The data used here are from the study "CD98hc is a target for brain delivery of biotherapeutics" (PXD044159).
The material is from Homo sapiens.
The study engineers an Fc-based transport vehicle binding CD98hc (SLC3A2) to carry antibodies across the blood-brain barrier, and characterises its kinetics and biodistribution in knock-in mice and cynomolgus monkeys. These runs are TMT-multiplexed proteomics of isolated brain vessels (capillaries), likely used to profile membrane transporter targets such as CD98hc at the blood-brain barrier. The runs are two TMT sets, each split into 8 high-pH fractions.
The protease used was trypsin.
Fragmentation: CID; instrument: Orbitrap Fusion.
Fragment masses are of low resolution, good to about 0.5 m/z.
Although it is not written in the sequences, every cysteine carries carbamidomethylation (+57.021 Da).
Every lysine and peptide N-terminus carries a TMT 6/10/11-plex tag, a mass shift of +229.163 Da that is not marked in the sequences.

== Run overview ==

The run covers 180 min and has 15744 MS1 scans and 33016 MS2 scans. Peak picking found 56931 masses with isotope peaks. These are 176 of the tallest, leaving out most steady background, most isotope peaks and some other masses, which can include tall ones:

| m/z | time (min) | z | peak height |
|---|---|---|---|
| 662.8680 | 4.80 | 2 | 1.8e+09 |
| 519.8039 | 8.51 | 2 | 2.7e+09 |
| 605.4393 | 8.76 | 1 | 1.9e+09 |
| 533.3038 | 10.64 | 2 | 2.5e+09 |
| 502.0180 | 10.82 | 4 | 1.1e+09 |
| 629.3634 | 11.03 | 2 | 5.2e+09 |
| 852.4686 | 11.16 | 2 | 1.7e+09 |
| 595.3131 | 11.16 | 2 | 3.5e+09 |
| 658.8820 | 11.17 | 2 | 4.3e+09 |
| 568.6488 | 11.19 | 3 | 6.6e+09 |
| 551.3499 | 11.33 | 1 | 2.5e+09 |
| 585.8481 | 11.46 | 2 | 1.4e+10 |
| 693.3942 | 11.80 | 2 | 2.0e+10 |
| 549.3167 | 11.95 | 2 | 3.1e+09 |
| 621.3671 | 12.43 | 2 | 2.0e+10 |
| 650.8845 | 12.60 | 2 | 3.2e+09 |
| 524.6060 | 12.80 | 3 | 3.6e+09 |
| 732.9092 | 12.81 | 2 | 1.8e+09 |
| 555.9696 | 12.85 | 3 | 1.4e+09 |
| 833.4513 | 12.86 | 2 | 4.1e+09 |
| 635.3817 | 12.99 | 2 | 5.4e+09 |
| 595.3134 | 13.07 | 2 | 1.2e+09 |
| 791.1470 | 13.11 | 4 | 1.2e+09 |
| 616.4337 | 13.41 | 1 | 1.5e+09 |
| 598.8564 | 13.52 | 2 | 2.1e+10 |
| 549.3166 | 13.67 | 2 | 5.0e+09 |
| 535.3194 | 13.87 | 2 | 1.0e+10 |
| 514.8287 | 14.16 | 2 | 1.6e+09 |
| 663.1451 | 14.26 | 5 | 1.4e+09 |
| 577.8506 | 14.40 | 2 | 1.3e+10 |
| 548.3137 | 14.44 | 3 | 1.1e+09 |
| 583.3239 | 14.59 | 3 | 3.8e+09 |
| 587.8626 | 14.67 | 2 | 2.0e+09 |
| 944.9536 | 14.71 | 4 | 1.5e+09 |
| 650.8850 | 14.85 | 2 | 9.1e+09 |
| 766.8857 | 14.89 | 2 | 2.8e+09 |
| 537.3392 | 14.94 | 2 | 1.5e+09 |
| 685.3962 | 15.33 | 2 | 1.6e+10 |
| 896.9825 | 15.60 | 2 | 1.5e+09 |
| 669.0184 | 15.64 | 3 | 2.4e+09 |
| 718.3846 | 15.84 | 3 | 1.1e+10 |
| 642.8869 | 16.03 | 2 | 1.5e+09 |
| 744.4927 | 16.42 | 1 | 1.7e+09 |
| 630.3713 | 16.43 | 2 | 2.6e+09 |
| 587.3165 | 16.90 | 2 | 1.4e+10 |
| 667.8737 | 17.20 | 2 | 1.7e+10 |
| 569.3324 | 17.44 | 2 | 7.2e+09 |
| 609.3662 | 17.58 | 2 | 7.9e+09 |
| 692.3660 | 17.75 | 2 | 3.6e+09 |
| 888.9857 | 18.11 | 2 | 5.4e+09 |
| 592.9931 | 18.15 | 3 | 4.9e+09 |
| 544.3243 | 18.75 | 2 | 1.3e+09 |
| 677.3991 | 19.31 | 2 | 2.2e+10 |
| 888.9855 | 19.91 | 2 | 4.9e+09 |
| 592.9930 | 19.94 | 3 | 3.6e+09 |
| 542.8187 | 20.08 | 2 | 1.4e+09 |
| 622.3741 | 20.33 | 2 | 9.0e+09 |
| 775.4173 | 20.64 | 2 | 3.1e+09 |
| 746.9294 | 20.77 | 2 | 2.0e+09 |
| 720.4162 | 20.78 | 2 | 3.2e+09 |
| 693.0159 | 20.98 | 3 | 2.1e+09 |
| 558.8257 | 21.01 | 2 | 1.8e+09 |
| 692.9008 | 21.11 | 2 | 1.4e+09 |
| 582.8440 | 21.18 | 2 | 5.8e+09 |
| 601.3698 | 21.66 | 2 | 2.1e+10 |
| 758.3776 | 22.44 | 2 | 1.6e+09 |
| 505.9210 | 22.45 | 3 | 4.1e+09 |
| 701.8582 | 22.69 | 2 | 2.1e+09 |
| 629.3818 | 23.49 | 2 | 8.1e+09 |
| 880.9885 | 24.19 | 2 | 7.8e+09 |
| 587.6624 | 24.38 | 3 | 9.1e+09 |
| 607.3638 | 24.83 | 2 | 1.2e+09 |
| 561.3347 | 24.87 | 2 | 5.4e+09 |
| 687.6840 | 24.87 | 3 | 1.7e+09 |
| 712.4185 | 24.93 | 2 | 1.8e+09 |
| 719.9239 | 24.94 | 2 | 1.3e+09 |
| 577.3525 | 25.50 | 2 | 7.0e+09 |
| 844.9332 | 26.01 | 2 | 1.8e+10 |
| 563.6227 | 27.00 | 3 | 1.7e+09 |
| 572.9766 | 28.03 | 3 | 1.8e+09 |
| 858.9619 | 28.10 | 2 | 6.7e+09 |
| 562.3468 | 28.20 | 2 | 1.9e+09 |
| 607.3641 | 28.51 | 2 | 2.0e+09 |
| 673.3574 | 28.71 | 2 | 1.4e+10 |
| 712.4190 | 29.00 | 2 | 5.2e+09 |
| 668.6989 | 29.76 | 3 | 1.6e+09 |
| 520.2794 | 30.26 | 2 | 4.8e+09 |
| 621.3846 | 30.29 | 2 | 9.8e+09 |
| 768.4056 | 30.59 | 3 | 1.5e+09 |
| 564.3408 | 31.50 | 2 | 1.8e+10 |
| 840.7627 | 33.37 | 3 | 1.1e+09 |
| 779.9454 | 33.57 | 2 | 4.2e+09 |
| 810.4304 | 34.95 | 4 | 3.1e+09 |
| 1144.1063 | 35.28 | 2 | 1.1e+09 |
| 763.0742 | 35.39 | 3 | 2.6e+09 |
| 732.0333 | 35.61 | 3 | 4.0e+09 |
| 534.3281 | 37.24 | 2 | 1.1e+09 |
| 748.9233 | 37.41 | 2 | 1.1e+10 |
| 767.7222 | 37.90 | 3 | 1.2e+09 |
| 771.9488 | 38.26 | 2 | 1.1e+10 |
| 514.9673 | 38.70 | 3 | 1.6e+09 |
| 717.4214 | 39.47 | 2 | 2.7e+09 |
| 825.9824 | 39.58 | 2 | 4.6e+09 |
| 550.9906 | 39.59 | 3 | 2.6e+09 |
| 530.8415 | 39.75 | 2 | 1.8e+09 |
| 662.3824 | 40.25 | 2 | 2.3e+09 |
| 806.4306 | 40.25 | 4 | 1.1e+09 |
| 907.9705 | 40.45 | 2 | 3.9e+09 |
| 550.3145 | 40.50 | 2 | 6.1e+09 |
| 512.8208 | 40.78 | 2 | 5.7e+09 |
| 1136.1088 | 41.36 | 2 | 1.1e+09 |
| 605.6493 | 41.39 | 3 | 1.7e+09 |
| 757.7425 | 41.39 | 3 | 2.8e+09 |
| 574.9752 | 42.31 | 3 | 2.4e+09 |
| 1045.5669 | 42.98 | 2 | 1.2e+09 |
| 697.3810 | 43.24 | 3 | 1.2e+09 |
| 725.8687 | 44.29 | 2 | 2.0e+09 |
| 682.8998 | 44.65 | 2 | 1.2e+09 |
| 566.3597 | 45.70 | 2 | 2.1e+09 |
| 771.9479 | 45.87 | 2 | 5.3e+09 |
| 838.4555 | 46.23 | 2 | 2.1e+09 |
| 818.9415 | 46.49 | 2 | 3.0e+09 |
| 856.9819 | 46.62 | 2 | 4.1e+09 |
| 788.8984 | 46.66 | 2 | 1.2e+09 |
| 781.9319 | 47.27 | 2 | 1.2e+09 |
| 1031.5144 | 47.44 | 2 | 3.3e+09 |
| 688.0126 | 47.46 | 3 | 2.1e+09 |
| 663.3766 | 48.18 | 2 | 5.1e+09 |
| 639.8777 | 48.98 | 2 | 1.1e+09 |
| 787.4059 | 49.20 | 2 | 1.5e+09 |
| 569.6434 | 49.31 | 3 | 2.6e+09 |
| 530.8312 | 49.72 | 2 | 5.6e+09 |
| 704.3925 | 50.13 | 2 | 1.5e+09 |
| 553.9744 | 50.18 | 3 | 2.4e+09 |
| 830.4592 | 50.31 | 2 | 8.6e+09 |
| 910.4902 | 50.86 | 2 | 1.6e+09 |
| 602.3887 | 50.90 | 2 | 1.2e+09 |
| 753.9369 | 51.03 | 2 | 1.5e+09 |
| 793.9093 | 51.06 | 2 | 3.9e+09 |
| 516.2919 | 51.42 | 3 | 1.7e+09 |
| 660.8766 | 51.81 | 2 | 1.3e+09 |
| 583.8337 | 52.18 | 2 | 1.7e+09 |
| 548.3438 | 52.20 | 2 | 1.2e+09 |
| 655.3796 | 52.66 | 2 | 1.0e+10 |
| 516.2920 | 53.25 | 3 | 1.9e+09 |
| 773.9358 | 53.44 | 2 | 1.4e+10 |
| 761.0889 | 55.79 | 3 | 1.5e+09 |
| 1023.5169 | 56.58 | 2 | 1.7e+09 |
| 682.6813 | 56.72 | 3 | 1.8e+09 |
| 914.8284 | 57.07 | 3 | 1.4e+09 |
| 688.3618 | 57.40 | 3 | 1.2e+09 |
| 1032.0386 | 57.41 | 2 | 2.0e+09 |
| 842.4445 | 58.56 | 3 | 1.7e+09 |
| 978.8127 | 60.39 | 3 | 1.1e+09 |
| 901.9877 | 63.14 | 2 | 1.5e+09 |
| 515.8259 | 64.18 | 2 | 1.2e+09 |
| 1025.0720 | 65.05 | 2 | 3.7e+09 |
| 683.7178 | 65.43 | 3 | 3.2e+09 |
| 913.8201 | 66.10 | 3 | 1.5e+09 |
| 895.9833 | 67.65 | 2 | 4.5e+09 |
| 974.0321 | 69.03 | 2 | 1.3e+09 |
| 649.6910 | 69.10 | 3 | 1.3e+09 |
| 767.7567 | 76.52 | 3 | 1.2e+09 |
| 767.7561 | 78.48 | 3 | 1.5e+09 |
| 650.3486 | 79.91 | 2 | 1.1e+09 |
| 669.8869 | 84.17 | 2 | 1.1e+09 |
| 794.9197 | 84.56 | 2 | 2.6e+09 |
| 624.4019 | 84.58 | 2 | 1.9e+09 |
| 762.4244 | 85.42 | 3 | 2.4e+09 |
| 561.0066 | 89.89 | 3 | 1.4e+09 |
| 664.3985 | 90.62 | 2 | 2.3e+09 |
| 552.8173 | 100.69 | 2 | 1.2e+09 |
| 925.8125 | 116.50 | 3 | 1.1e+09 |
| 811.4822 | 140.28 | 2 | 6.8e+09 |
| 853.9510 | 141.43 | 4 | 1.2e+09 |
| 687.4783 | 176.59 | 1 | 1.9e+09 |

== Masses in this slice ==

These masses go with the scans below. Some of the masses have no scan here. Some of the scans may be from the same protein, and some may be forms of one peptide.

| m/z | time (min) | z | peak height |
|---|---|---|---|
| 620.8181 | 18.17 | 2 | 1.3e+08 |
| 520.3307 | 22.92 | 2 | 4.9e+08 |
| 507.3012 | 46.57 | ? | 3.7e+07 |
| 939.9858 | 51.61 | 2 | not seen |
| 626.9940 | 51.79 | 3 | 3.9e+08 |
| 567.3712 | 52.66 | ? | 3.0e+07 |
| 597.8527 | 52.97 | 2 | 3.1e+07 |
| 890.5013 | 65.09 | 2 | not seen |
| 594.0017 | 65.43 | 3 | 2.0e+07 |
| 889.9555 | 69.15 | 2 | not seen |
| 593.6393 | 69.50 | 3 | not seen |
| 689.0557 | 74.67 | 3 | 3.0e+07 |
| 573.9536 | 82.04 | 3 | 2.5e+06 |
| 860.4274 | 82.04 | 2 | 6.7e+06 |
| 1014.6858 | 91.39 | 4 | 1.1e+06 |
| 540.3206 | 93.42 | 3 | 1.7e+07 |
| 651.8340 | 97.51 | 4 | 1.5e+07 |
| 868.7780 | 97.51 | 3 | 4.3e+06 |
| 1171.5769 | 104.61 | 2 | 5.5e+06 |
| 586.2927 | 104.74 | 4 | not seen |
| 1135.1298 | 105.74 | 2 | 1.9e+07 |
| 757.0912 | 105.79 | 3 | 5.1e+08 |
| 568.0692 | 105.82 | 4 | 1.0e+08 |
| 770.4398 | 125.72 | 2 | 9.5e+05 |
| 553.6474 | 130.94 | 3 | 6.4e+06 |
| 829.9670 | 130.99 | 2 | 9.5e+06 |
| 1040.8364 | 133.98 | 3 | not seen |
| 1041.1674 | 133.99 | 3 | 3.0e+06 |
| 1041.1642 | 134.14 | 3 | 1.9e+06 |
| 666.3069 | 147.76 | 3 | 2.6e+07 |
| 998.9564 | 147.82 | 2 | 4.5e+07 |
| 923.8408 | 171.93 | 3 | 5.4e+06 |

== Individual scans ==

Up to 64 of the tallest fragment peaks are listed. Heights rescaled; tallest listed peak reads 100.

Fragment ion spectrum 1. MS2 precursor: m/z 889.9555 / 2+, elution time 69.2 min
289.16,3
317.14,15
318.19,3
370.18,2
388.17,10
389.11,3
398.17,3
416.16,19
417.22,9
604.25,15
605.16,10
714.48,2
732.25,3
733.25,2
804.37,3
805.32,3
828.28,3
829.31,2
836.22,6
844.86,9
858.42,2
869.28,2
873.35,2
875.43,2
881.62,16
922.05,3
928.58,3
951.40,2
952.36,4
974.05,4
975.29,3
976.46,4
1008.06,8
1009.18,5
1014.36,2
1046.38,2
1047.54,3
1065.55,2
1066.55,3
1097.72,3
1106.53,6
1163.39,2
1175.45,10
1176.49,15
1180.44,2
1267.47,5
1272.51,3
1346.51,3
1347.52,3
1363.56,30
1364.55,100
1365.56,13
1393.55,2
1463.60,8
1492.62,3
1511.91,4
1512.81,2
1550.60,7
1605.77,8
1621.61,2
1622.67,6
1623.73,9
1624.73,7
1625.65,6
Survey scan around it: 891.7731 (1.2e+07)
Interpreted peaks: 604.25 is y(5) | 733.25 is y(6) | 804.37 is y(7) | 951.40 is y(8) | 1065.55 is y(9) | 1363.56 is y(12) | 317.14 is b(1) | 416.16 is b(2) | 828.28 is b(6) | 1046.38 is b(8) | 1175.45 is b(9) | 370.18 is y(3)-17 | 1047.54 is y(9)-18 | 1346.51 is y(12)-17 | 398.17 is b(2)-18 | 289.16 is a(1) | 388.17 is a(2) | 1364.55 is a(11) | 1463.60 is a(12)
Proposed peptide: SVPSNNFAEGCVLR
Probability correct: 99%
From: Laminin subunit alpha-5 (LAMA5, O15230)

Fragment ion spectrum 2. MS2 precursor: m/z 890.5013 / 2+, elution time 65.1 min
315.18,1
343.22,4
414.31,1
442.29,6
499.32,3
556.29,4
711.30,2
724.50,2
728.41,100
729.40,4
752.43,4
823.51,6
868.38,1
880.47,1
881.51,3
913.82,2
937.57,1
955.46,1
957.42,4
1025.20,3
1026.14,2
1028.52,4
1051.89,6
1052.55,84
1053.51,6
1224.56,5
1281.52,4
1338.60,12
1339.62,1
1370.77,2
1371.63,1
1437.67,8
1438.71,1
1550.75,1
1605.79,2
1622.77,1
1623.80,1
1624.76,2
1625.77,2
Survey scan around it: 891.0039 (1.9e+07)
Interpreted peaks: 728.41 is y(6) | 957.42 is y(9) | 1028.52 is y(10) | 1224.56 is y(12) | 1281.52 is y(13) | 1338.60 is y(14) | 1437.67 is y(15) | 343.22 is b(1) | 442.29 is b(2) | 499.32 is b(3) | 556.29 is b(4) | 752.43 is b(6) | 823.51 is b(7) | 880.47 is b(8) | 937.57 is b(9) | 1052.55 is b(10) | 1605.79 is b(15) | 315.18 is a(1) | 414.31 is a(2) | 881.51 is parent-18^2+ | 729.40 is y(6) isotope | 1053.51 is b(10) isotope | 1339.62 is y(14) isotope | 1438.71 is y(15) isotope
Proposed peptide: LVGGPVAGGDPNQTIR
Probability correct: 99%
From: Laminin subunit alpha-5 (LAMA5, O15230)

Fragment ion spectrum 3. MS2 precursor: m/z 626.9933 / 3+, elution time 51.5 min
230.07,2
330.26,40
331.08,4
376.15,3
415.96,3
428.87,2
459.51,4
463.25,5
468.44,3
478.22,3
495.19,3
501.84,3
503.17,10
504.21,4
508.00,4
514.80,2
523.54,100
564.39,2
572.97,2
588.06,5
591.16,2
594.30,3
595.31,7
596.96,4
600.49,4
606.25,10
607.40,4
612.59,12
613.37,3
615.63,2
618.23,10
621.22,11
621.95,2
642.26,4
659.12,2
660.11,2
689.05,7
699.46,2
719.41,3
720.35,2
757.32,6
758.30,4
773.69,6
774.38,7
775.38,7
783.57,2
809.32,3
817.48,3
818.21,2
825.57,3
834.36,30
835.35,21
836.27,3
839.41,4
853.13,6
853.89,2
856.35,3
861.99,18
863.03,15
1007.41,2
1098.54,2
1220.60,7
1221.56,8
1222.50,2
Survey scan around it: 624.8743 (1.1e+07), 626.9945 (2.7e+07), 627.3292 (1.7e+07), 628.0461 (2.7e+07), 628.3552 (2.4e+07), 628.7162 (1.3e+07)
Interpreted peaks: 503.17 is y(4) | 330.26 is y(5)^2+ | 774.38 is y(6) | 523.54 is y(9)^2+ | 478.22 is b(2) | 606.25 is b(3) | 719.41 is b(4) | 834.36 is b(5) | 1220.60 is b(9) | 689.05 is b(10)^2+ | 642.26 is y(5)-17 | 757.32 is y(6)-17 | 856.35 is y(7)-17 | 621.22 is parent-18^3+ | 504.21 is y(4) isotope | 607.40 is b(3) isotope | 720.35 is b(4) isotope
Proposed peptide: TFQLDTAVDRPCAR
Probability correct: 99%
From: Laminin subunit alpha-5 (LAMA5, O15230)

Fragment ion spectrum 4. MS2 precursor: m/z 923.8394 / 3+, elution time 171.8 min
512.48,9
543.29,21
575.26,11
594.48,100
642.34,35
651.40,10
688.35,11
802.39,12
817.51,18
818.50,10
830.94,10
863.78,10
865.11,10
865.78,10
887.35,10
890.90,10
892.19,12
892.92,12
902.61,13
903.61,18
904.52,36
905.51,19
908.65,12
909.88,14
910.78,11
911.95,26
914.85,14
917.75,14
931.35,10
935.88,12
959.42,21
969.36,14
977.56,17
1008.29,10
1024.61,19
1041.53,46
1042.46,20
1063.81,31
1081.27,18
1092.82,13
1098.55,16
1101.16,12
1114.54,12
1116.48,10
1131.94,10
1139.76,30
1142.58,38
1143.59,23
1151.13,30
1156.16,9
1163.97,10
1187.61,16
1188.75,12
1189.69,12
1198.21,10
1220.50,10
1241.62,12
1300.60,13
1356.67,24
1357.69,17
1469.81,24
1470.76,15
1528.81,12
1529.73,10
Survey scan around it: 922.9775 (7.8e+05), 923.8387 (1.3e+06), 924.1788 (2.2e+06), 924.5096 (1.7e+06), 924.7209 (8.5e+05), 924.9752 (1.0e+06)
Interpreted peaks: 575.26 is y(5) | 688.35 is y(6) | 817.51 is y(7) | 904.52 is y(8) | 1041.53 is y(9) | 1142.58 is y(10) | 1241.62 is y(11) | 1356.67 is y(12) | 1469.81 is y(13) | 1114.54 is y(20)^2+ | 543.29 is b(3) | 642.34 is b(4) | 802.39 is b(5) | 1116.48 is b(8) | 1187.61 is b(9) | 1300.60 is b(10) | 1528.81 is b(12) | 865.11 is b(14)^2+ | 1198.21 is b(20)^2+ | 1139.76 is b(19)-18^2+ | 1098.55 is b(8)-18 or b(18)^2+ | 818.50 is y(7) isotope | 905.51 is y(8) isotope | 1042.46 is y(9) isotope | 1143.59 is y(10) isotope | 1188.75 is b(9) isotope | 1357.69 is y(12) isotope | 1470.76 is y(13) isotope | 1529.73 is b(12) isotope
Proposed peptide: TLVVCEGQALLDVTHSELTVTVR
Probability correct: 99%
From: Laminin subunit alpha-5 (LAMA5, O15230)

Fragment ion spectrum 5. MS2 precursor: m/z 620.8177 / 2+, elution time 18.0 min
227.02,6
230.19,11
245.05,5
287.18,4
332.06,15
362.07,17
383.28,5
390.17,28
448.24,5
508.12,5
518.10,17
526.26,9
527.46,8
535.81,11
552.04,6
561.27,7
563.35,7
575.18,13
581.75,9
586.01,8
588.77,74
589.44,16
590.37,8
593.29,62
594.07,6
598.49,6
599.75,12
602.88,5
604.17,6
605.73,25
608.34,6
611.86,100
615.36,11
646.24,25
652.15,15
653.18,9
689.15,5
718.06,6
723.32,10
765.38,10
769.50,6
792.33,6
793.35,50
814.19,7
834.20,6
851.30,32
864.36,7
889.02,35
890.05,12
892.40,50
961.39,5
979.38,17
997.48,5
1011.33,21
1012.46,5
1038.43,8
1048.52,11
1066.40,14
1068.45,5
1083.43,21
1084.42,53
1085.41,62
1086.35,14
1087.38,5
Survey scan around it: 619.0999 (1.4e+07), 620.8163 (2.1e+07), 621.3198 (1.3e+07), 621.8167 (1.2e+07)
Interpreted peaks: 448.24 is y(4) | 652.15 is y(6) | 723.32 is y(7) | 851.30 is y(8) | 390.17 is b(1) | 518.10 is b(2) | 646.24 is b(4) | 793.35 is b(5) | 892.40 is b(6) | 979.38 is b(7) | 1066.40 is b(8) | 245.05 is y(2)-17 | 332.06 is y(3)-17 | 961.39 is b(7)-18 | 1048.52 is b(8)-18 | 362.07 is a(1) | 561.27 is a(3) | 864.36 is a(6) | 1038.43 is a(8) | 611.86 is parent-18^2+
Proposed peptide: CQAGFVSSR
Probability correct: 99%
From: Laminin subunit alpha-5 (LAMA5, O15230)

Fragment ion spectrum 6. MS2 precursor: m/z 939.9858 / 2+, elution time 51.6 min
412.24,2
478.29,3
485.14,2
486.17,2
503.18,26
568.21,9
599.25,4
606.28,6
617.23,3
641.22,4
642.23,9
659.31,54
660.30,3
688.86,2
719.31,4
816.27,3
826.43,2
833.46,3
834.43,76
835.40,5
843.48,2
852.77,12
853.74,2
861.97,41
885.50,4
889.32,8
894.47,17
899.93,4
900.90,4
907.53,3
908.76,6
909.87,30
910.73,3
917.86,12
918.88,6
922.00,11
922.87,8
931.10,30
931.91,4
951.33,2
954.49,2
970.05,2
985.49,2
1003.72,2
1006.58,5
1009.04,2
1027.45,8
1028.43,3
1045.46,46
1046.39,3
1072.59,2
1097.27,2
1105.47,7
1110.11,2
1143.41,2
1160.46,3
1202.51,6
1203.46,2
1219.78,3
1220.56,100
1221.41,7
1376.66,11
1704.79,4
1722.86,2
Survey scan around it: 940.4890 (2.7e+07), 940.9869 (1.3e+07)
Same neutral mass as scan 3, at another charge and at about the same time. Shared peaks include that scan's b(2), b(3), b(4), b(5), b(9) and y(4).
Interpreted peaks: 503.18 is y(4) | 659.31 is y(5) | 1045.46 is y(9) | 1160.46 is y(10) | 478.29 is b(2) | 606.28 is b(3) | 719.31 is b(4) | 834.43 is b(5) | 1006.58 is b(7) | 1105.47 is b(8) | 1220.56 is b(9) | 1376.66 is b(10) | 1704.79 is b(13) | 852.77 is b(13)^2+ | 485.14 is y(4)-18 | 641.22 is y(5)-18 | 642.23 is y(5)-17 | 1027.45 is y(9)-18 | 816.27 is b(5)-18 | 1202.51 is b(9)-18 | 907.53 is a(6) | 931.10 is parent-18^2+ | 660.30 is y(5) isotope | 835.40 is b(5) isotope | 1046.39 is y(9) isotope | 1221.41 is b(9) isotope
Proposed peptide: TFQLDTAVDRPCAR
Probability correct: 99%
From: Laminin subunit alpha-5 (LAMA5, O15230)

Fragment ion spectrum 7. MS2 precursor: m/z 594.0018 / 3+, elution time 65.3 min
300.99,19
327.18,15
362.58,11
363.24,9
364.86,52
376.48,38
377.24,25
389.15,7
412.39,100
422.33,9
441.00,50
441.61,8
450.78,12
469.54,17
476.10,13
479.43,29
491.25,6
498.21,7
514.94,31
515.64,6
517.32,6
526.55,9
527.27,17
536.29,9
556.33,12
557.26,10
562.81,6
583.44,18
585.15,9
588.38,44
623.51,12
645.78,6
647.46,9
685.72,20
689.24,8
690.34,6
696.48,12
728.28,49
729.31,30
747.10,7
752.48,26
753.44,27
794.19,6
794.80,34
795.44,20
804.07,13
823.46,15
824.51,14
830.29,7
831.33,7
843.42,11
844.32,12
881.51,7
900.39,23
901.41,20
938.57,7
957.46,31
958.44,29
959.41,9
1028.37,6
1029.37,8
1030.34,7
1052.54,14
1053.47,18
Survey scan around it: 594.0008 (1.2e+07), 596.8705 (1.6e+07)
Same neutral mass as scan 2, in a different charge state and at about the same time. Shared peaks include that scan's b(4), b(6), b(7), b(10), y(6), y(9) and y(10).
Interpreted peaks: 389.15 is y(3) | 517.32 is y(4) | 728.28 is y(6) | 364.86 is y(6)^2+ | 843.42 is y(7) | 422.33 is y(7)^2+ | 900.39 is y(8) | 450.78 is y(8)^2+ | 957.46 is y(9) | 479.43 is y(9)^2+ | 1028.37 is y(10) | 514.94 is y(10)^2+ | 556.33 is b(4) | 752.48 is b(6) | 823.46 is b(7) | 412.39 is b(7)^2+ | 441.00 is b(8)^2+ | 469.54 is b(9)^2+ | 1052.54 is b(10) | 527.27 is b(10)^2+ | 696.48 is b(13)^2+ | 747.10 is b(14)^2+ | 623.51 is b(12)-18^2+ | 795.44 is a(7) | 729.31 is y(6) isotope
Proposed peptide: LVGGPVAGGDPNQTIR
Probability correct: 99%
From: Laminin subunit alpha-5 (LAMA5, O15230)

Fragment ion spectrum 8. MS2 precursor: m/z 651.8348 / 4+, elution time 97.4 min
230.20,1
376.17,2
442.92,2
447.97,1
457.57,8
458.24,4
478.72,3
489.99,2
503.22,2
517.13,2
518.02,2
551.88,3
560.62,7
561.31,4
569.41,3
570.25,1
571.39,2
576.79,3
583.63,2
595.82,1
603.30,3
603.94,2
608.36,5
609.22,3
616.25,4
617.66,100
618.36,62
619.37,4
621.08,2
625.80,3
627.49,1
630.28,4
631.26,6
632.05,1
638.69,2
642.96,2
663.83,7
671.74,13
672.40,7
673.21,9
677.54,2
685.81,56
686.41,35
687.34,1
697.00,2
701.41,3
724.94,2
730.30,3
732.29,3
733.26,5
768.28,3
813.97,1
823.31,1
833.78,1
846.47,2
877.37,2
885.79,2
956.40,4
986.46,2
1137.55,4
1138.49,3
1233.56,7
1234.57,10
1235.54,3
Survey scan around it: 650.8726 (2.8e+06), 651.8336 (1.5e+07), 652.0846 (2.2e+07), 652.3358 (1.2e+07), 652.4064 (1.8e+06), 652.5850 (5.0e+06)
Interpreted peaks: 730.30 is y(7) | 1137.55 is y(10) | 569.41 is y(10)^2+ | 1234.57 is y(11) | 686.41 is y(12)^2+ | 1233.56 is b(10) | 685.81 is b(11)^2+ | 457.57 is b(11)^3+ | 617.66 is y(11)^2+ or b(10)^2+ | 1138.49 is y(10) isotope | 1235.54 is y(11) isotope
Proposed peptide: REEAGGGFSLHPPYFNLAEGAR
Probability correct: 99%
From: Laminin subunit alpha-5 (LAMA5, O15230)

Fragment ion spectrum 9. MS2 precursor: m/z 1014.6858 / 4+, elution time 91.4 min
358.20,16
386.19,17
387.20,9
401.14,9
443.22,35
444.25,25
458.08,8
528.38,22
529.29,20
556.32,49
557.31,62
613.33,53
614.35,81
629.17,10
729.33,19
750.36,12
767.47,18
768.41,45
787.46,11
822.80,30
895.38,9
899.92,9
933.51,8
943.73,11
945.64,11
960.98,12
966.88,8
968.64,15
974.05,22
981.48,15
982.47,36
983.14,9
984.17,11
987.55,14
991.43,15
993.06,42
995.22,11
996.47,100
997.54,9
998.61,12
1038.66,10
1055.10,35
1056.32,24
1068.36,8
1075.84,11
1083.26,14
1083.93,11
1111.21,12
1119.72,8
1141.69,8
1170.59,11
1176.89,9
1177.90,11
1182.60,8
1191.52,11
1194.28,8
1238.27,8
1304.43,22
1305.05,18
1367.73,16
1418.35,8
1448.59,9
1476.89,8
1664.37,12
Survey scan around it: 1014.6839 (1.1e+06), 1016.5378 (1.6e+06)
Interpreted peaks: 729.33 is y(7) | 1191.52 is y(11) | 1448.59 is y(13) | 787.46 is b(11)^2+ | 822.80 is b(12)^2+ | 899.92 is b(14)^2+ | 1055.10 is b(16)^2+ | 1083.93 is b(17)^2+ | 1304.43 is b(21)^2+ | 1664.37 is b(27)^2+ | 557.31 is y(5)-18 | 614.35 is y(6)-18
Proposed peptide: PNFQGTHCELCAPGFYGPGCQPCQCSSPGVADDR
Probability correct: 90%
From: Laminin subunit alpha-5 (LAMA5, O15230)

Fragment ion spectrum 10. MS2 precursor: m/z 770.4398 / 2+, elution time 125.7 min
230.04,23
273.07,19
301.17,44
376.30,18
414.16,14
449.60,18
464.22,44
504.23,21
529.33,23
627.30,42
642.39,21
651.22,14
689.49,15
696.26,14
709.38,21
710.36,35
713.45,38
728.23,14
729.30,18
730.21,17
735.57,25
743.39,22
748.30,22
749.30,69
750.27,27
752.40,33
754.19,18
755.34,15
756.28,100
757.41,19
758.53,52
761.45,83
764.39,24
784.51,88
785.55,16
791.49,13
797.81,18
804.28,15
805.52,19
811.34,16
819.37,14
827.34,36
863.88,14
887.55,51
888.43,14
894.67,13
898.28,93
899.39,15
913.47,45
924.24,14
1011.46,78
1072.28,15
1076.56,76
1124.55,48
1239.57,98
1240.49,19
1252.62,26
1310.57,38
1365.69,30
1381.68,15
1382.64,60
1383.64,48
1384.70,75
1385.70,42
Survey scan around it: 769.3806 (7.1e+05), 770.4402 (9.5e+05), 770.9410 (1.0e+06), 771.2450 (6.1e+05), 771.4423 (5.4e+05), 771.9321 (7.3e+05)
Interpreted peaks: 529.33 is y(4) | 642.39 is y(5) | 713.45 is y(6) | 784.51 is y(7) | 913.47 is y(8) | 1076.56 is y(9) | 1239.57 is y(10) | 301.17 is b(1) | 464.22 is b(2) | 627.30 is b(3) | 756.28 is b(4) | 827.34 is b(5) | 898.28 is b(6) | 1011.46 is b(7) | 1124.55 is b(8) | 1252.62 is b(9) | 1365.69 is b(10) | 273.07 is a(1) | 728.23 is a(4) | 761.45 is parent-18^2+ | 757.41 is b(4) isotope | 785.55 is y(7) isotope | 899.39 is b(6) isotope | 1240.49 is y(10) isotope
Proposed peptide: AYYEAALLQLR
Probability correct: 99%
From: Laminin subunit alpha-5 (LAMA5, O15230)

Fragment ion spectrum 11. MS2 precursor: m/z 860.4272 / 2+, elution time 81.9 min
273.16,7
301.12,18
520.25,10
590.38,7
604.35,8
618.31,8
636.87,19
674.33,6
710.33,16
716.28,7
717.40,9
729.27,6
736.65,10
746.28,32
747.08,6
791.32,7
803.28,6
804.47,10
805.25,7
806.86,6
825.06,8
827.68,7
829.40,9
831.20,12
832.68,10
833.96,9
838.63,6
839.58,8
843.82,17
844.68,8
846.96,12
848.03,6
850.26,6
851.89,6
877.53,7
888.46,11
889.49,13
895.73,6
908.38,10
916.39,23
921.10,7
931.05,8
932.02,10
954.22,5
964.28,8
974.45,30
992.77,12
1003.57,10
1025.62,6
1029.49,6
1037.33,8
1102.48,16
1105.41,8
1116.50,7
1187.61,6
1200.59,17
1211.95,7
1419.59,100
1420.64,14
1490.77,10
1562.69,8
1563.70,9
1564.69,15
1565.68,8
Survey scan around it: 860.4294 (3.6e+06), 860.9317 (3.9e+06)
Interpreted peaks: 520.25 is y(4) | 746.28 is y(6) | 916.39 is y(8) | 1102.48 is y(9) | 1419.59 is y(12) | 710.33 is y(12)^2+ | 301.12 is b(1) | 618.31 is b(4) | 804.47 is b(5) | 974.45 is b(7) | 1200.59 is b(9) | 729.27 is y(6)-17 | 273.16 is a(1) | 590.38 is a(4) | 1420.64 is y(12) isotope
Proposed peptide: APGYWGLPEQGCR
Probability correct: 85%
From: Laminin subunit alpha-5 (LAMA5, O15230)

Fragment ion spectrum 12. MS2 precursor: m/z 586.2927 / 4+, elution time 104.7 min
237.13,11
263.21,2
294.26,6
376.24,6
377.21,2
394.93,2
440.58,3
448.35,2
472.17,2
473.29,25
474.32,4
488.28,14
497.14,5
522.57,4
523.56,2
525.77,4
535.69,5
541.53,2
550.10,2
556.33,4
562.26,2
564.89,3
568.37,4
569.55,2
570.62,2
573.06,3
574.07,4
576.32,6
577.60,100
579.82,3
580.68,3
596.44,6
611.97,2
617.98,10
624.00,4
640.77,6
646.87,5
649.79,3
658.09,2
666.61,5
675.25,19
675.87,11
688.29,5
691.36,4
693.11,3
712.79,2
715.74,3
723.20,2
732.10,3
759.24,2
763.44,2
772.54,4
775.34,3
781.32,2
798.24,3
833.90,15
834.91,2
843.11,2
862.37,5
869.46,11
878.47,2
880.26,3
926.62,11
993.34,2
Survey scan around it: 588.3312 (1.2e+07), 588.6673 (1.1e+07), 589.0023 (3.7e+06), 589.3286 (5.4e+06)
Interpreted peaks: 376.24 is y(1) | 473.29 is y(2) | 237.13 is y(2)^2+ | 596.44 is y(9)^2+ | 646.87 is y(10)^2+ | 675.25 is y(11)^2+ | 732.10 is y(12)^2+ | 880.26 is b(5) | 862.37 is b(5)-18 | 833.90 is b(13)-18^2+ | 869.46 is b(14)-18^2+ | 926.62 is b(15)-18^2+ | 377.21 is y(1) isotope | 474.32 is y(2) isotope
Proposed peptide: CDQCSLGTFSLDAANPK
Probability correct: 99%
From: Laminin subunit alpha-5 (LAMA5, O15230)

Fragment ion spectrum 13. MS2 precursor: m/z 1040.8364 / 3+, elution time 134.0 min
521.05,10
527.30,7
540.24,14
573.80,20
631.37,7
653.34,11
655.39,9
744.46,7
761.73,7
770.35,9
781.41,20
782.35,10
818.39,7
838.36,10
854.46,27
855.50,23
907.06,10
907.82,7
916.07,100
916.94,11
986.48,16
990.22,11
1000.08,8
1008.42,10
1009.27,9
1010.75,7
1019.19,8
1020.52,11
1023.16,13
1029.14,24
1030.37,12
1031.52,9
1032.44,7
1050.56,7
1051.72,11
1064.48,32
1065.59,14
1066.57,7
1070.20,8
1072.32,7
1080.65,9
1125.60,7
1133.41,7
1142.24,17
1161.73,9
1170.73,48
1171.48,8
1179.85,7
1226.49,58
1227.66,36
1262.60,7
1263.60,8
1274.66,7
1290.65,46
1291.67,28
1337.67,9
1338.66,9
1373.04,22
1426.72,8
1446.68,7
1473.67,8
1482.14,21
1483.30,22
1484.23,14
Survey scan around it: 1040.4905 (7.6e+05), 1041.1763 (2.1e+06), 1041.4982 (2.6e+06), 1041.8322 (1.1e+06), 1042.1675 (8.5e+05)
Interpreted peaks: 744.46 is y(6) | 573.80 is y(9)^2+ | 631.37 is y(10)^2+ | 916.07 is y(16)^2+ | 1029.14 is y(18)^2+ | 1142.24 is y(20)^2+ | 761.73 is y(20)^3+ | 1170.73 is y(21)^2+ | 1373.04 is y(24)^2+ | 540.24 is b(2) | 653.34 is b(3) | 781.41 is b(4) | 838.36 is b(5) | 1064.48 is b(7) | 1290.65 is b(9) | 907.06 is y(16)-18^2+ | 1426.72 is b(11)-18 | 1262.60 is a(9) | 782.35 is b(4) isotope | 1065.59 is b(7) isotope | 1291.67 is b(9) isotope
Proposed peptide: FYLQGPEPEPGQGTEDRFVMYMGSR
Probability correct: 90%
From: Laminin subunit alpha-5 (LAMA5, O15230)

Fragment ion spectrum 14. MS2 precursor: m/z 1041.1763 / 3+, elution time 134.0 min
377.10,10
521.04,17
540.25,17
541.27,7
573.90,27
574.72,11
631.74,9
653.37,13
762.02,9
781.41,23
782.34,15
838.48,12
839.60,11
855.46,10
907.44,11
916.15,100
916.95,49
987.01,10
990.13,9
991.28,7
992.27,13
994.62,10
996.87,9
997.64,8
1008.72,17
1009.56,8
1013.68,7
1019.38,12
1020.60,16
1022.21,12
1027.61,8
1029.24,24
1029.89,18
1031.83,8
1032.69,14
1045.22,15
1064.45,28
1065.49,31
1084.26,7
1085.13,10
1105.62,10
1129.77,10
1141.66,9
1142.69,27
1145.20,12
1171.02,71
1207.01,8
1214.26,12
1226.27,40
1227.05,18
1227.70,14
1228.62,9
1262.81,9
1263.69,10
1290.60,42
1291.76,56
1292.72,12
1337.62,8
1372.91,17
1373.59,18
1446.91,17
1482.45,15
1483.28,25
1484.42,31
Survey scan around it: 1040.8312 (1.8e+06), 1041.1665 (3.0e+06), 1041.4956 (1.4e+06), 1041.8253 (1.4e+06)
Interpreted peaks: 573.90 is y(9)^2+ | 916.15 is y(16)^2+ | 1029.24 is y(18)^2+ | 762.02 is y(20)^3+ | 1171.02 is y(21)^2+ | 1372.91 is y(24)^2+ | 377.10 is b(1) | 540.25 is b(2) | 653.37 is b(3) | 781.41 is b(4) | 838.48 is b(5) | 1064.45 is b(7) | 1290.60 is b(9) | 1373.59 is y(11)-17 | 1084.26 is y(19)-18^2+ | 541.27 is b(2) isotope | 782.34 is b(4) isotope
Proposed peptide: FYLQGPEPEPGQGTEDRFVMYMGSR as its M+1 isotope
Probability correct: 55%
Other possibilities: FYLQGPEPEPGQ[Deamidated]GTEDRFVMYMGSR (prob. 25%)
Either deamidation, or the instrument picked a heavier isotope.
From: Laminin subunit alpha-5 (LAMA5, O15230), if the peptide is right

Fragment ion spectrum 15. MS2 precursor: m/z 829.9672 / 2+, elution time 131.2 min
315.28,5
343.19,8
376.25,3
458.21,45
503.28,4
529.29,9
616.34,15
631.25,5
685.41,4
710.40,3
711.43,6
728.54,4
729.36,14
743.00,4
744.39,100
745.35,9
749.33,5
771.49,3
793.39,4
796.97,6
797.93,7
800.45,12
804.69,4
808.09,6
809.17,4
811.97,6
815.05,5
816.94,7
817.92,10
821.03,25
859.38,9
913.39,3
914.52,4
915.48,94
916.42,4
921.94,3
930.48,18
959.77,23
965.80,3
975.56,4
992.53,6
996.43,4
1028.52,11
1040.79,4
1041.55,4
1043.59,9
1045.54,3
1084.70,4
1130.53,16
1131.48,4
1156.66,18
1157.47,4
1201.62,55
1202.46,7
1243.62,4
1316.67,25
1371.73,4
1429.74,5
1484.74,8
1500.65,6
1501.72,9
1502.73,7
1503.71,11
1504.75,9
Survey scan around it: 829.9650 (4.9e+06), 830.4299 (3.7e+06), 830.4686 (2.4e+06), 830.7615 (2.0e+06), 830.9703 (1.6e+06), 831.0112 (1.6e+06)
Interpreted peaks: 503.28 is y(4) | 631.25 is y(5) | 744.39 is y(6) | 859.38 is y(7) | 930.48 is y(8) | 1043.59 is y(9) | 1130.53 is y(10) | 1201.62 is y(11) | 1316.67 is y(12) | 343.19 is b(1) | 458.21 is b(2) | 529.29 is b(3) | 616.34 is b(4) | 729.36 is b(5) | 800.45 is b(6) | 915.48 is b(7) | 1028.52 is b(8) | 1156.66 is b(9) | 1243.62 is b(10) | 1371.73 is b(11) | 1484.74 is b(12) | 913.39 is y(8)-17 | 711.43 is b(5)-18 | 315.28 is a(1) | 821.03 is parent-18^2+ | 745.35 is y(6) isotope | 916.42 is b(7) isotope | 1131.48 is y(10) isotope | 1157.47 is b(9) isotope | 1202.46 is y(11) isotope
Proposed peptide: LN[Deamidated]ASIADLQSQLR
Probability correct: 99%
From: Laminin subunit alpha-5 (LAMA5, O15230)

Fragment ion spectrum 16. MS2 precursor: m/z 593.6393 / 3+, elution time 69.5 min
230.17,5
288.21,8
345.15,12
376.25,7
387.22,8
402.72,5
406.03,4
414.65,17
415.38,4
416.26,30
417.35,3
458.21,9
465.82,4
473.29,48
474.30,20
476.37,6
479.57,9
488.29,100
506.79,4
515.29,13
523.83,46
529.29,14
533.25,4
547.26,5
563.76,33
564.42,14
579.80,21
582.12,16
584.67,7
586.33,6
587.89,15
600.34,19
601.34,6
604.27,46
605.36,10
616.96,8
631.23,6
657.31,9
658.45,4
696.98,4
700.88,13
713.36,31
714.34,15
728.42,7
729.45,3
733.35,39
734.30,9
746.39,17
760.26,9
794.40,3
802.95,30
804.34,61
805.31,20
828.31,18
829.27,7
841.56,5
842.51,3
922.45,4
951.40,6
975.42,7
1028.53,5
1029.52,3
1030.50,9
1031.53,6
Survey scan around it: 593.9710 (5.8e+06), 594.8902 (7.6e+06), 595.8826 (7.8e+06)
The same neutral mass as scan 1, at another charge and at about the same time. The peaks in common include that scan's b(2), b(6), y(5), y(6), y(7) and y(8).
Interpreted peaks: 288.21 is y(2) | 387.22 is y(3) | 547.26 is y(4) | 604.27 is y(5) | 733.35 is y(6) | 804.34 is y(7) | 402.72 is y(7)^2+ | 951.40 is y(8) | 476.37 is y(8)^2+ | 533.25 is y(9)^2+ | 416.26 is b(2) | 600.34 is b(4) | 828.31 is b(6) | 414.65 is b(6)^2+ | 975.42 is b(7) | 488.29 is b(7)^2+ | 523.83 is b(8)^2+ | 616.96 is b(10)^2+ | 696.98 is b(11)^2+ | 746.39 is b(12)^2+ | 802.95 is b(13)^2+ | 529.29 is y(4)-18 | 586.33 is y(5)-18 | 1028.53 is b(8)-18 | 587.89 is parent-18^3+ | 417.35 is b(2) isotope | 601.34 is b(4) isotope | 605.36 is y(5) isotope | 734.30 is y(6) isotope | 805.31 is y(7) isotope | 829.27 is b(6) isotope
Proposed peptide: SVPSNNFAEGCVLR
Probability correct: 99%
From: Laminin subunit alpha-5 (LAMA5, O15230)

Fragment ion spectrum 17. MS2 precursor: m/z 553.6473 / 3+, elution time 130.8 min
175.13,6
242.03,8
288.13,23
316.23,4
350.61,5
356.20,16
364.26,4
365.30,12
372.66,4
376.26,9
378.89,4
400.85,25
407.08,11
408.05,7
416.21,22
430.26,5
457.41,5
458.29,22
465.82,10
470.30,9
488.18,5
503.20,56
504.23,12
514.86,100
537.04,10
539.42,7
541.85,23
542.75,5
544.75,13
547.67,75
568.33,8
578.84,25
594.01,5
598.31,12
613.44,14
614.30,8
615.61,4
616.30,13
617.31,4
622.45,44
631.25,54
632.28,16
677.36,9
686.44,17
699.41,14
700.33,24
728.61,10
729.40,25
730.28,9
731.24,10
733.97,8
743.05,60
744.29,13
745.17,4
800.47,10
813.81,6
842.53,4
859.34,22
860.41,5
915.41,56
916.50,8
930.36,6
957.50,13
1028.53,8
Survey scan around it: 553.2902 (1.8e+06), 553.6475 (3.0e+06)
Same neutral mass as scan 15, in a different charge state and at about the same time. Recurring here: scan 15's b(5), b(6), b(7), b(8), y(4), y(5), y(7) and y(8).
Interpreted peaks: 175.13 is y(1) | 288.13 is y(2) | 416.21 is y(3) | 503.20 is y(4) | 631.25 is y(5) | 316.23 is y(5)^2+ | 372.66 is y(6)^2+ | 859.34 is y(7) | 930.36 is y(8) | 465.82 is y(8)^2+ | 616.30 is b(4) | 729.40 is b(5) | 365.30 is b(5)^2+ | 800.47 is b(6) | 400.85 is b(6)^2+ | 915.41 is b(7) | 1028.53 is b(8) | 514.86 is b(8)^2+ | 578.84 is b(9)^2+ | 622.45 is b(10)^2+ | 686.44 is b(11)^2+ | 743.05 is b(12)^2+ | 598.31 is b(4)-18 | 613.44 is b(10)-18^2+ | 677.36 is b(11)-18^2+ | 733.97 is b(12)-18^2+ | 458.29 is b(2) or b(7)^2+ | 547.67 is parent-18^3+ | 504.23 is y(4) isotope | 617.31 is b(4) isotope | 632.28 is y(5) isotope | 730.28 is b(5) isotope | 860.41 is y(7) isotope | 916.50 is b(7) isotope
Proposed peptide: LN[Deamidated]ASIADLQSQLR
Probability correct: 85%
From: Laminin subunit alpha-5 (LAMA5, O15230)

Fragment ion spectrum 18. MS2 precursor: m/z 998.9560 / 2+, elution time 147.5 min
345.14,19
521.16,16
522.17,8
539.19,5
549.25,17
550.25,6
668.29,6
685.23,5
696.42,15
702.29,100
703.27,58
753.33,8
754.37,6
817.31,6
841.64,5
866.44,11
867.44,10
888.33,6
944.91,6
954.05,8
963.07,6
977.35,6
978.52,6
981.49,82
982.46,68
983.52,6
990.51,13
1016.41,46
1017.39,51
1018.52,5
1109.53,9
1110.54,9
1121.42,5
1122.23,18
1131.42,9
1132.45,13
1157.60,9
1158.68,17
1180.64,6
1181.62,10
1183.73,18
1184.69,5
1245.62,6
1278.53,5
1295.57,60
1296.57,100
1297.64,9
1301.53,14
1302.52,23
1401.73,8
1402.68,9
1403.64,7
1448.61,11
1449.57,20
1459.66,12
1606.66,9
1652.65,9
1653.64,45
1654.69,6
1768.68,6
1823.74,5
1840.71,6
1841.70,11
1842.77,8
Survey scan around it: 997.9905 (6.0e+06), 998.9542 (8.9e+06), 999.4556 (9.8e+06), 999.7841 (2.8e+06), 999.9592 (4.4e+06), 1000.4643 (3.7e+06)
Interpreted peaks: 539.19 is y(4) | 702.29 is y(5) | 817.31 is y(6) | 888.33 is y(7) | 1016.41 is y(8) | 1131.42 is y(9) | 1301.53 is y(11) | 1448.61 is y(12) | 1652.65 is y(14) | 345.14 is b(1) | 549.25 is b(3) | 696.42 is b(4) | 753.33 is b(5) | 866.44 is b(6) | 981.49 is b(7) | 1109.53 is b(8) | 1180.64 is b(9) | 1295.57 is b(10) | 521.16 is y(4)-18 | 685.23 is y(5)-17 | 1278.53 is b(10)-17 | 668.29 is a(4) | 550.25 is b(3) isotope | 703.27 is y(5) isotope
Proposed peptide: DGFFGLDQADYFGCR
Probability correct: 99%
From: Laminin subunit alpha-5 (LAMA5, O15230)

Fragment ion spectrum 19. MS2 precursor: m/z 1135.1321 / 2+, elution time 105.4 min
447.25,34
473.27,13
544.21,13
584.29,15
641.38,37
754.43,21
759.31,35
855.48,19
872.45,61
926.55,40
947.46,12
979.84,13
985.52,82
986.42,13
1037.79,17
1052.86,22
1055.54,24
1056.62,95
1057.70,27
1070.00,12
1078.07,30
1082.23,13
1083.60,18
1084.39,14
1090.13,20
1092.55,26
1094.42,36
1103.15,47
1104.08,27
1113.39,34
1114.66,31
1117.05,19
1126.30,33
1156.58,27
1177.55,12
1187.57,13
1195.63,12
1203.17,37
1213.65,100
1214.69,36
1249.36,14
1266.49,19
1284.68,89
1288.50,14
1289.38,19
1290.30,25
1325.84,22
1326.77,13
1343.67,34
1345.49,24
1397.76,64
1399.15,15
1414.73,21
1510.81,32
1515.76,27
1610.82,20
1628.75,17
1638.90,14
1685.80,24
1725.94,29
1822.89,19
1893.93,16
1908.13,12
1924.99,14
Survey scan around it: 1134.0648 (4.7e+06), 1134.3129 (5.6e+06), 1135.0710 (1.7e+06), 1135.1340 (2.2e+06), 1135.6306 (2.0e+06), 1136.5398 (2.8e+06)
Interpreted peaks: 447.25 is y(2) | 584.29 is y(3) | 641.38 is y(4) | 754.43 is y(5) | 855.48 is y(6) | 926.55 is y(7) | 1055.54 is y(8) | 1156.58 is y(9) | 1213.65 is y(10) | 1284.68 is y(11) | 1397.76 is y(12) | 1510.81 is y(13) | 1638.90 is y(14) | 1725.94 is y(15) | 1924.99 is y(17) | 473.27 is b(2) | 544.21 is b(3) | 759.31 is b(5) | 872.45 is b(6) | 985.52 is b(7) | 1056.62 is b(8) | 1343.67 is b(11) | 1414.73 is b(12) | 1515.76 is b(13) | 1628.75 is b(14) | 1685.80 is b(15) | 1822.89 is b(16) | 1893.93 is b(17) | 947.46 is b(17)^2+ | 1195.63 is y(10)-18 | 1610.82 is b(14)-18 | 1126.30 is parent-18^2+ | 986.42 is b(7) isotope | 1057.70 is b(8) isotope
Proposed peptide: DQASQLLAGTEATLGHAK
Probability correct: 99%
From: Laminin subunit alpha-5 (LAMA5, O15230)

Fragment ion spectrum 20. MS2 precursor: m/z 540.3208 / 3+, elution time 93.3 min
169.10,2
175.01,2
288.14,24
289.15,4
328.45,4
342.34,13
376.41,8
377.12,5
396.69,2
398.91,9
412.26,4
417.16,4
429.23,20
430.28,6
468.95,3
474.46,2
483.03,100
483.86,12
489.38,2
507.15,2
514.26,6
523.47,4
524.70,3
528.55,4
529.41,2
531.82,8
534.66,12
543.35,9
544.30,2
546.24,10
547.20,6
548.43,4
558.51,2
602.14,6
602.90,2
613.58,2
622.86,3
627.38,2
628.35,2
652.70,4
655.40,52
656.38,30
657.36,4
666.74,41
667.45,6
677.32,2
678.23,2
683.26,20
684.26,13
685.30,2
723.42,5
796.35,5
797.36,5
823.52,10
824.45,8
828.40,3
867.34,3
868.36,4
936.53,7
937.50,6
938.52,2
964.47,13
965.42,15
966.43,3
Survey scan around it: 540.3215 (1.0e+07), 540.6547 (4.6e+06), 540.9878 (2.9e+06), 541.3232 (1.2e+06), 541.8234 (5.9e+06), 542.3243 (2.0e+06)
Interpreted peaks: 288.14 is y(2) | 417.16 is y(3) | 546.24 is y(4) | 683.26 is y(5) | 342.34 is y(5)^2+ | 796.35 is y(6) | 398.91 is y(6)^2+ | 867.34 is y(7) | 964.47 is y(8) | 483.03 is y(8)^2+ | 429.23 is b(3) | 655.40 is b(5) | 823.52 is b(7) | 936.53 is b(8) | 468.95 is b(8)^2+ | 666.74 is b(11)^2+ | 514.26 is a(4) | 534.66 is parent-18^3+ | 430.28 is b(3) isotope
Proposed peptide: AGALLPAIHEQ[Deamidated]LR
Probability correct: 98%
From: Laminin subunit alpha-5 (LAMA5, O15230)

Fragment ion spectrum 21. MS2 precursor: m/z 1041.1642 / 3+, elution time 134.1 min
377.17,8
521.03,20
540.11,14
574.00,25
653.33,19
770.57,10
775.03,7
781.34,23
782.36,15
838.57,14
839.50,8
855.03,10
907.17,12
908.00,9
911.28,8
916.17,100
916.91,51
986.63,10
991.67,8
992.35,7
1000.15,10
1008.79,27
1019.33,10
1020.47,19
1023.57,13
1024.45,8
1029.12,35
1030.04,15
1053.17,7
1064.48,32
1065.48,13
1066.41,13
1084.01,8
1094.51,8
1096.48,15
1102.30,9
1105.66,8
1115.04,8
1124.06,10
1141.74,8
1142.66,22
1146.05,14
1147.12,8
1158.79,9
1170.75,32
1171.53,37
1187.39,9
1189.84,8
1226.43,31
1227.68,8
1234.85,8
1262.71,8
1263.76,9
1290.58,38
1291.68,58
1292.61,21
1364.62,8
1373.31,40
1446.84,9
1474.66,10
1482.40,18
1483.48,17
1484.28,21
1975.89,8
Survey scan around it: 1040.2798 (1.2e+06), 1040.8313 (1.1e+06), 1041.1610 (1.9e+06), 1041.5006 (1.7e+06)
Interpreted peaks: 574.00 is y(9)^2+ | 775.03 is y(13)^2+ | 1029.12 is y(18)^2+ | 1142.66 is y(20)^2+ | 1170.75 is y(21)^2+ | 1234.85 is y(22)^2+ | 1291.68 is y(23)^2+ | 1373.31 is y(24)^2+ | 377.17 is b(1) | 540.11 is b(2) | 653.33 is b(3) | 781.34 is b(4) | 1064.48 is b(7) | 1290.58 is b(9) | 1975.89 is b(16) | 1066.41 is b(17)^2+ | 1189.84 is b(19)^2+ | 1020.47 is y(18)-18^2+ | 1262.71 is a(9) | 916.17 is y(16)^2+ or y(24)^3+ | 1226.43 is y(22)-18^2+ or y(22)-17^2+ | 1474.66 is b(24)^2+ or y(12)-17 | 782.36 is b(4) isotope | 1065.48 is b(7) isotope
Proposed peptide: FYLQGPEPEPGQ[Deamidated]GTEDRFVMYMGSR
Probability correct: 45%
Other possibilities: FYLQGPEPEPGQGTEDRFVMYMGSR as its M+1 isotope (prob. 25%); FYLQ[Deamidated]GPEPEPGQGTEDRFVMYMGSR (prob. 15%)
From: Laminin subunit alpha-5 (LAMA5, O15230)

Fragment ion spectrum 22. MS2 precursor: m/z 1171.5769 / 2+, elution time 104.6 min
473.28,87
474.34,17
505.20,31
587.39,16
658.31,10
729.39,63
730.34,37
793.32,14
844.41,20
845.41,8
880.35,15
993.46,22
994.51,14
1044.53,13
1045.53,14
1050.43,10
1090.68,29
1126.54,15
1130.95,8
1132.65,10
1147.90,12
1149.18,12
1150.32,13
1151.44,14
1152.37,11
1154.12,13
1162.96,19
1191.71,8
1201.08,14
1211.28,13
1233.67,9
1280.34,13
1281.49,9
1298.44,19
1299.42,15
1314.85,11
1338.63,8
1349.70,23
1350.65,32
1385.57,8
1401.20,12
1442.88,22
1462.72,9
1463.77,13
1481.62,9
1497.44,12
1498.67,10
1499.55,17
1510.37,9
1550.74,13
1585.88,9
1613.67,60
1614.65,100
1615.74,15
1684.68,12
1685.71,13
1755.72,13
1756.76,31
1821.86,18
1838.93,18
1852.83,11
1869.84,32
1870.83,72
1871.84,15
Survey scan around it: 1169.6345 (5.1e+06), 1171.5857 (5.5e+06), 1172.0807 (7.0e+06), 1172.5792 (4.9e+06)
Interpreted peaks: 473.28 is y(2) | 587.39 is y(3) | 658.31 is y(4) | 729.39 is y(5) | 844.41 is y(6) | 1044.53 is y(8) | 1191.71 is y(9) | 1349.70 is y(11) | 1462.72 is y(12) | 505.20 is b(2) | 793.32 is b(4) | 880.35 is b(5) | 993.46 is b(6) | 1050.43 is b(7) | 1151.44 is b(8) | 1298.44 is b(9) | 1385.57 is b(10) | 1498.67 is b(11) | 1613.67 is b(12) | 1684.68 is b(13) | 1755.72 is b(14) | 1869.84 is b(15) | 1481.62 is b(11)-17 | 1852.83 is b(15)-17 | 474.34 is y(2) isotope | 730.34 is y(5) isotope | 845.41 is y(6) isotope | 994.51 is b(6) isotope | 1152.37 is b(8) isotope | 1299.42 is b(9) isotope | 1685.71 is b(13) isotope
Proposed peptide: CDQCSLGTFSLDAANPK
Probability correct: 99%
From: Laminin subunit alpha-5 (LAMA5, O15230)

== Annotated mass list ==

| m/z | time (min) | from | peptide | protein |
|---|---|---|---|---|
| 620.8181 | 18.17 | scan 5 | CQAGFVSSR | LAMA5 |
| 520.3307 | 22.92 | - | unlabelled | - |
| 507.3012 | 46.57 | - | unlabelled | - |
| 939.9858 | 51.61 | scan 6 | TFQLDTAVDRPCAR | LAMA5 |
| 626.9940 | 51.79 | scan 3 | TFQLDTAVDRPCAR | LAMA5 |
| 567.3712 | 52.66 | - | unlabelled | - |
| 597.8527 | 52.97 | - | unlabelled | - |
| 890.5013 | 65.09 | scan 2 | LVGGPVAGGDPNQTIR | LAMA5 |
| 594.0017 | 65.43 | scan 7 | LVGGPVAGGDPNQTIR | LAMA5 |
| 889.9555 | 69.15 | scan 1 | SVPSNNFAEGCVLR | LAMA5 |
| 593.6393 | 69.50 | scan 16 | SVPSNNFAEGCVLR | LAMA5 |
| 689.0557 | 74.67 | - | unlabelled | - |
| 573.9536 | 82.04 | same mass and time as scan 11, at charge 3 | APGYWGLPEQGCR | LAMA5 |
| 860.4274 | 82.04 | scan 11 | APGYWGLPEQGCR | LAMA5 |
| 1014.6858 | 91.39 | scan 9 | PNFQGTHCELCAPGFYGPGCQPCQCSSPGVADDR | LAMA5 |
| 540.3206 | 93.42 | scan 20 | AGALLPAIHEQ[Deamidated]LR | LAMA5 |
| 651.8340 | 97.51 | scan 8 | REEAGGGFSLHPPYFNLAEGAR | LAMA5 |
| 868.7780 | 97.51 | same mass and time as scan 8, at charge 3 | REEAGGGFSLHPPYFNLAEGAR | LAMA5 |
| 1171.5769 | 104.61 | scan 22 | CDQCSLGTFSLDAANPK | LAMA5 |
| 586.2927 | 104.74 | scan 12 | CDQCSLGTFSLDAANPK | LAMA5 |
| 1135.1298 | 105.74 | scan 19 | DQASQLLAGTEATLGHAK | LAMA5 |
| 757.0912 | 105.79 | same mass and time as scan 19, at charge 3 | DQASQLLAGTEATLGHAK | LAMA5 |
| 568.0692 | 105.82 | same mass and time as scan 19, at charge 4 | DQASQLLAGTEATLGHAK | LAMA5 |
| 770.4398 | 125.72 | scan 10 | AYYEAALLQLR | LAMA5 |
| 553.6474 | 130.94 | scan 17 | LN[Deamidated]ASIADLQSQLR | LAMA5 |
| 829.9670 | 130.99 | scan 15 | LN[Deamidated]ASIADLQSQLR | LAMA5 |
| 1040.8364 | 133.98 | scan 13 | FYLQGPEPEPGQGTEDRFVMYMGSR | LAMA5 |
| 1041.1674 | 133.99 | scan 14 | FYLQGPEPEPGQGTEDRFVMYMGSR as its M+1 isotope (uncertain) | LAMA5, if the peptide is right |
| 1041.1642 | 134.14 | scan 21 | FYLQGPEPEPGQ[Deamidated]GTEDRFVMYMGSR (modification uncertain) | LAMA5 |
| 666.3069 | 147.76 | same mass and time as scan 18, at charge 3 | DGFFGLDQADYFGCR | LAMA5 |
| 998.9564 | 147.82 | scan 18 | DGFFGLDQADYFGCR | LAMA5 |
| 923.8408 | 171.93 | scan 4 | TLVVCEGQALLDVTHSELTVTVR | LAMA5 |

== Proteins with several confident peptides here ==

- Scans 1, 2, 3, 4, 5, 6, 7, 8, 9, 10, 11, 12, 13, 15, 16, 17, 18, 19, 20, 21 and 22: 15 peptides of Laminin subunit alpha-5 (LAMA5, O15230). These scans cover residues 36-57, 84-99, 519-552, 813-827, 1016-1026, 1342-1364, 1607-1623, 1895-1903, 1918-1931, 2103-2115, 2181-2193, 2208-2220, 2259-2276, 2764-2788 and 2918-2931 of its 3695 residues. Scan 14 may belong here too.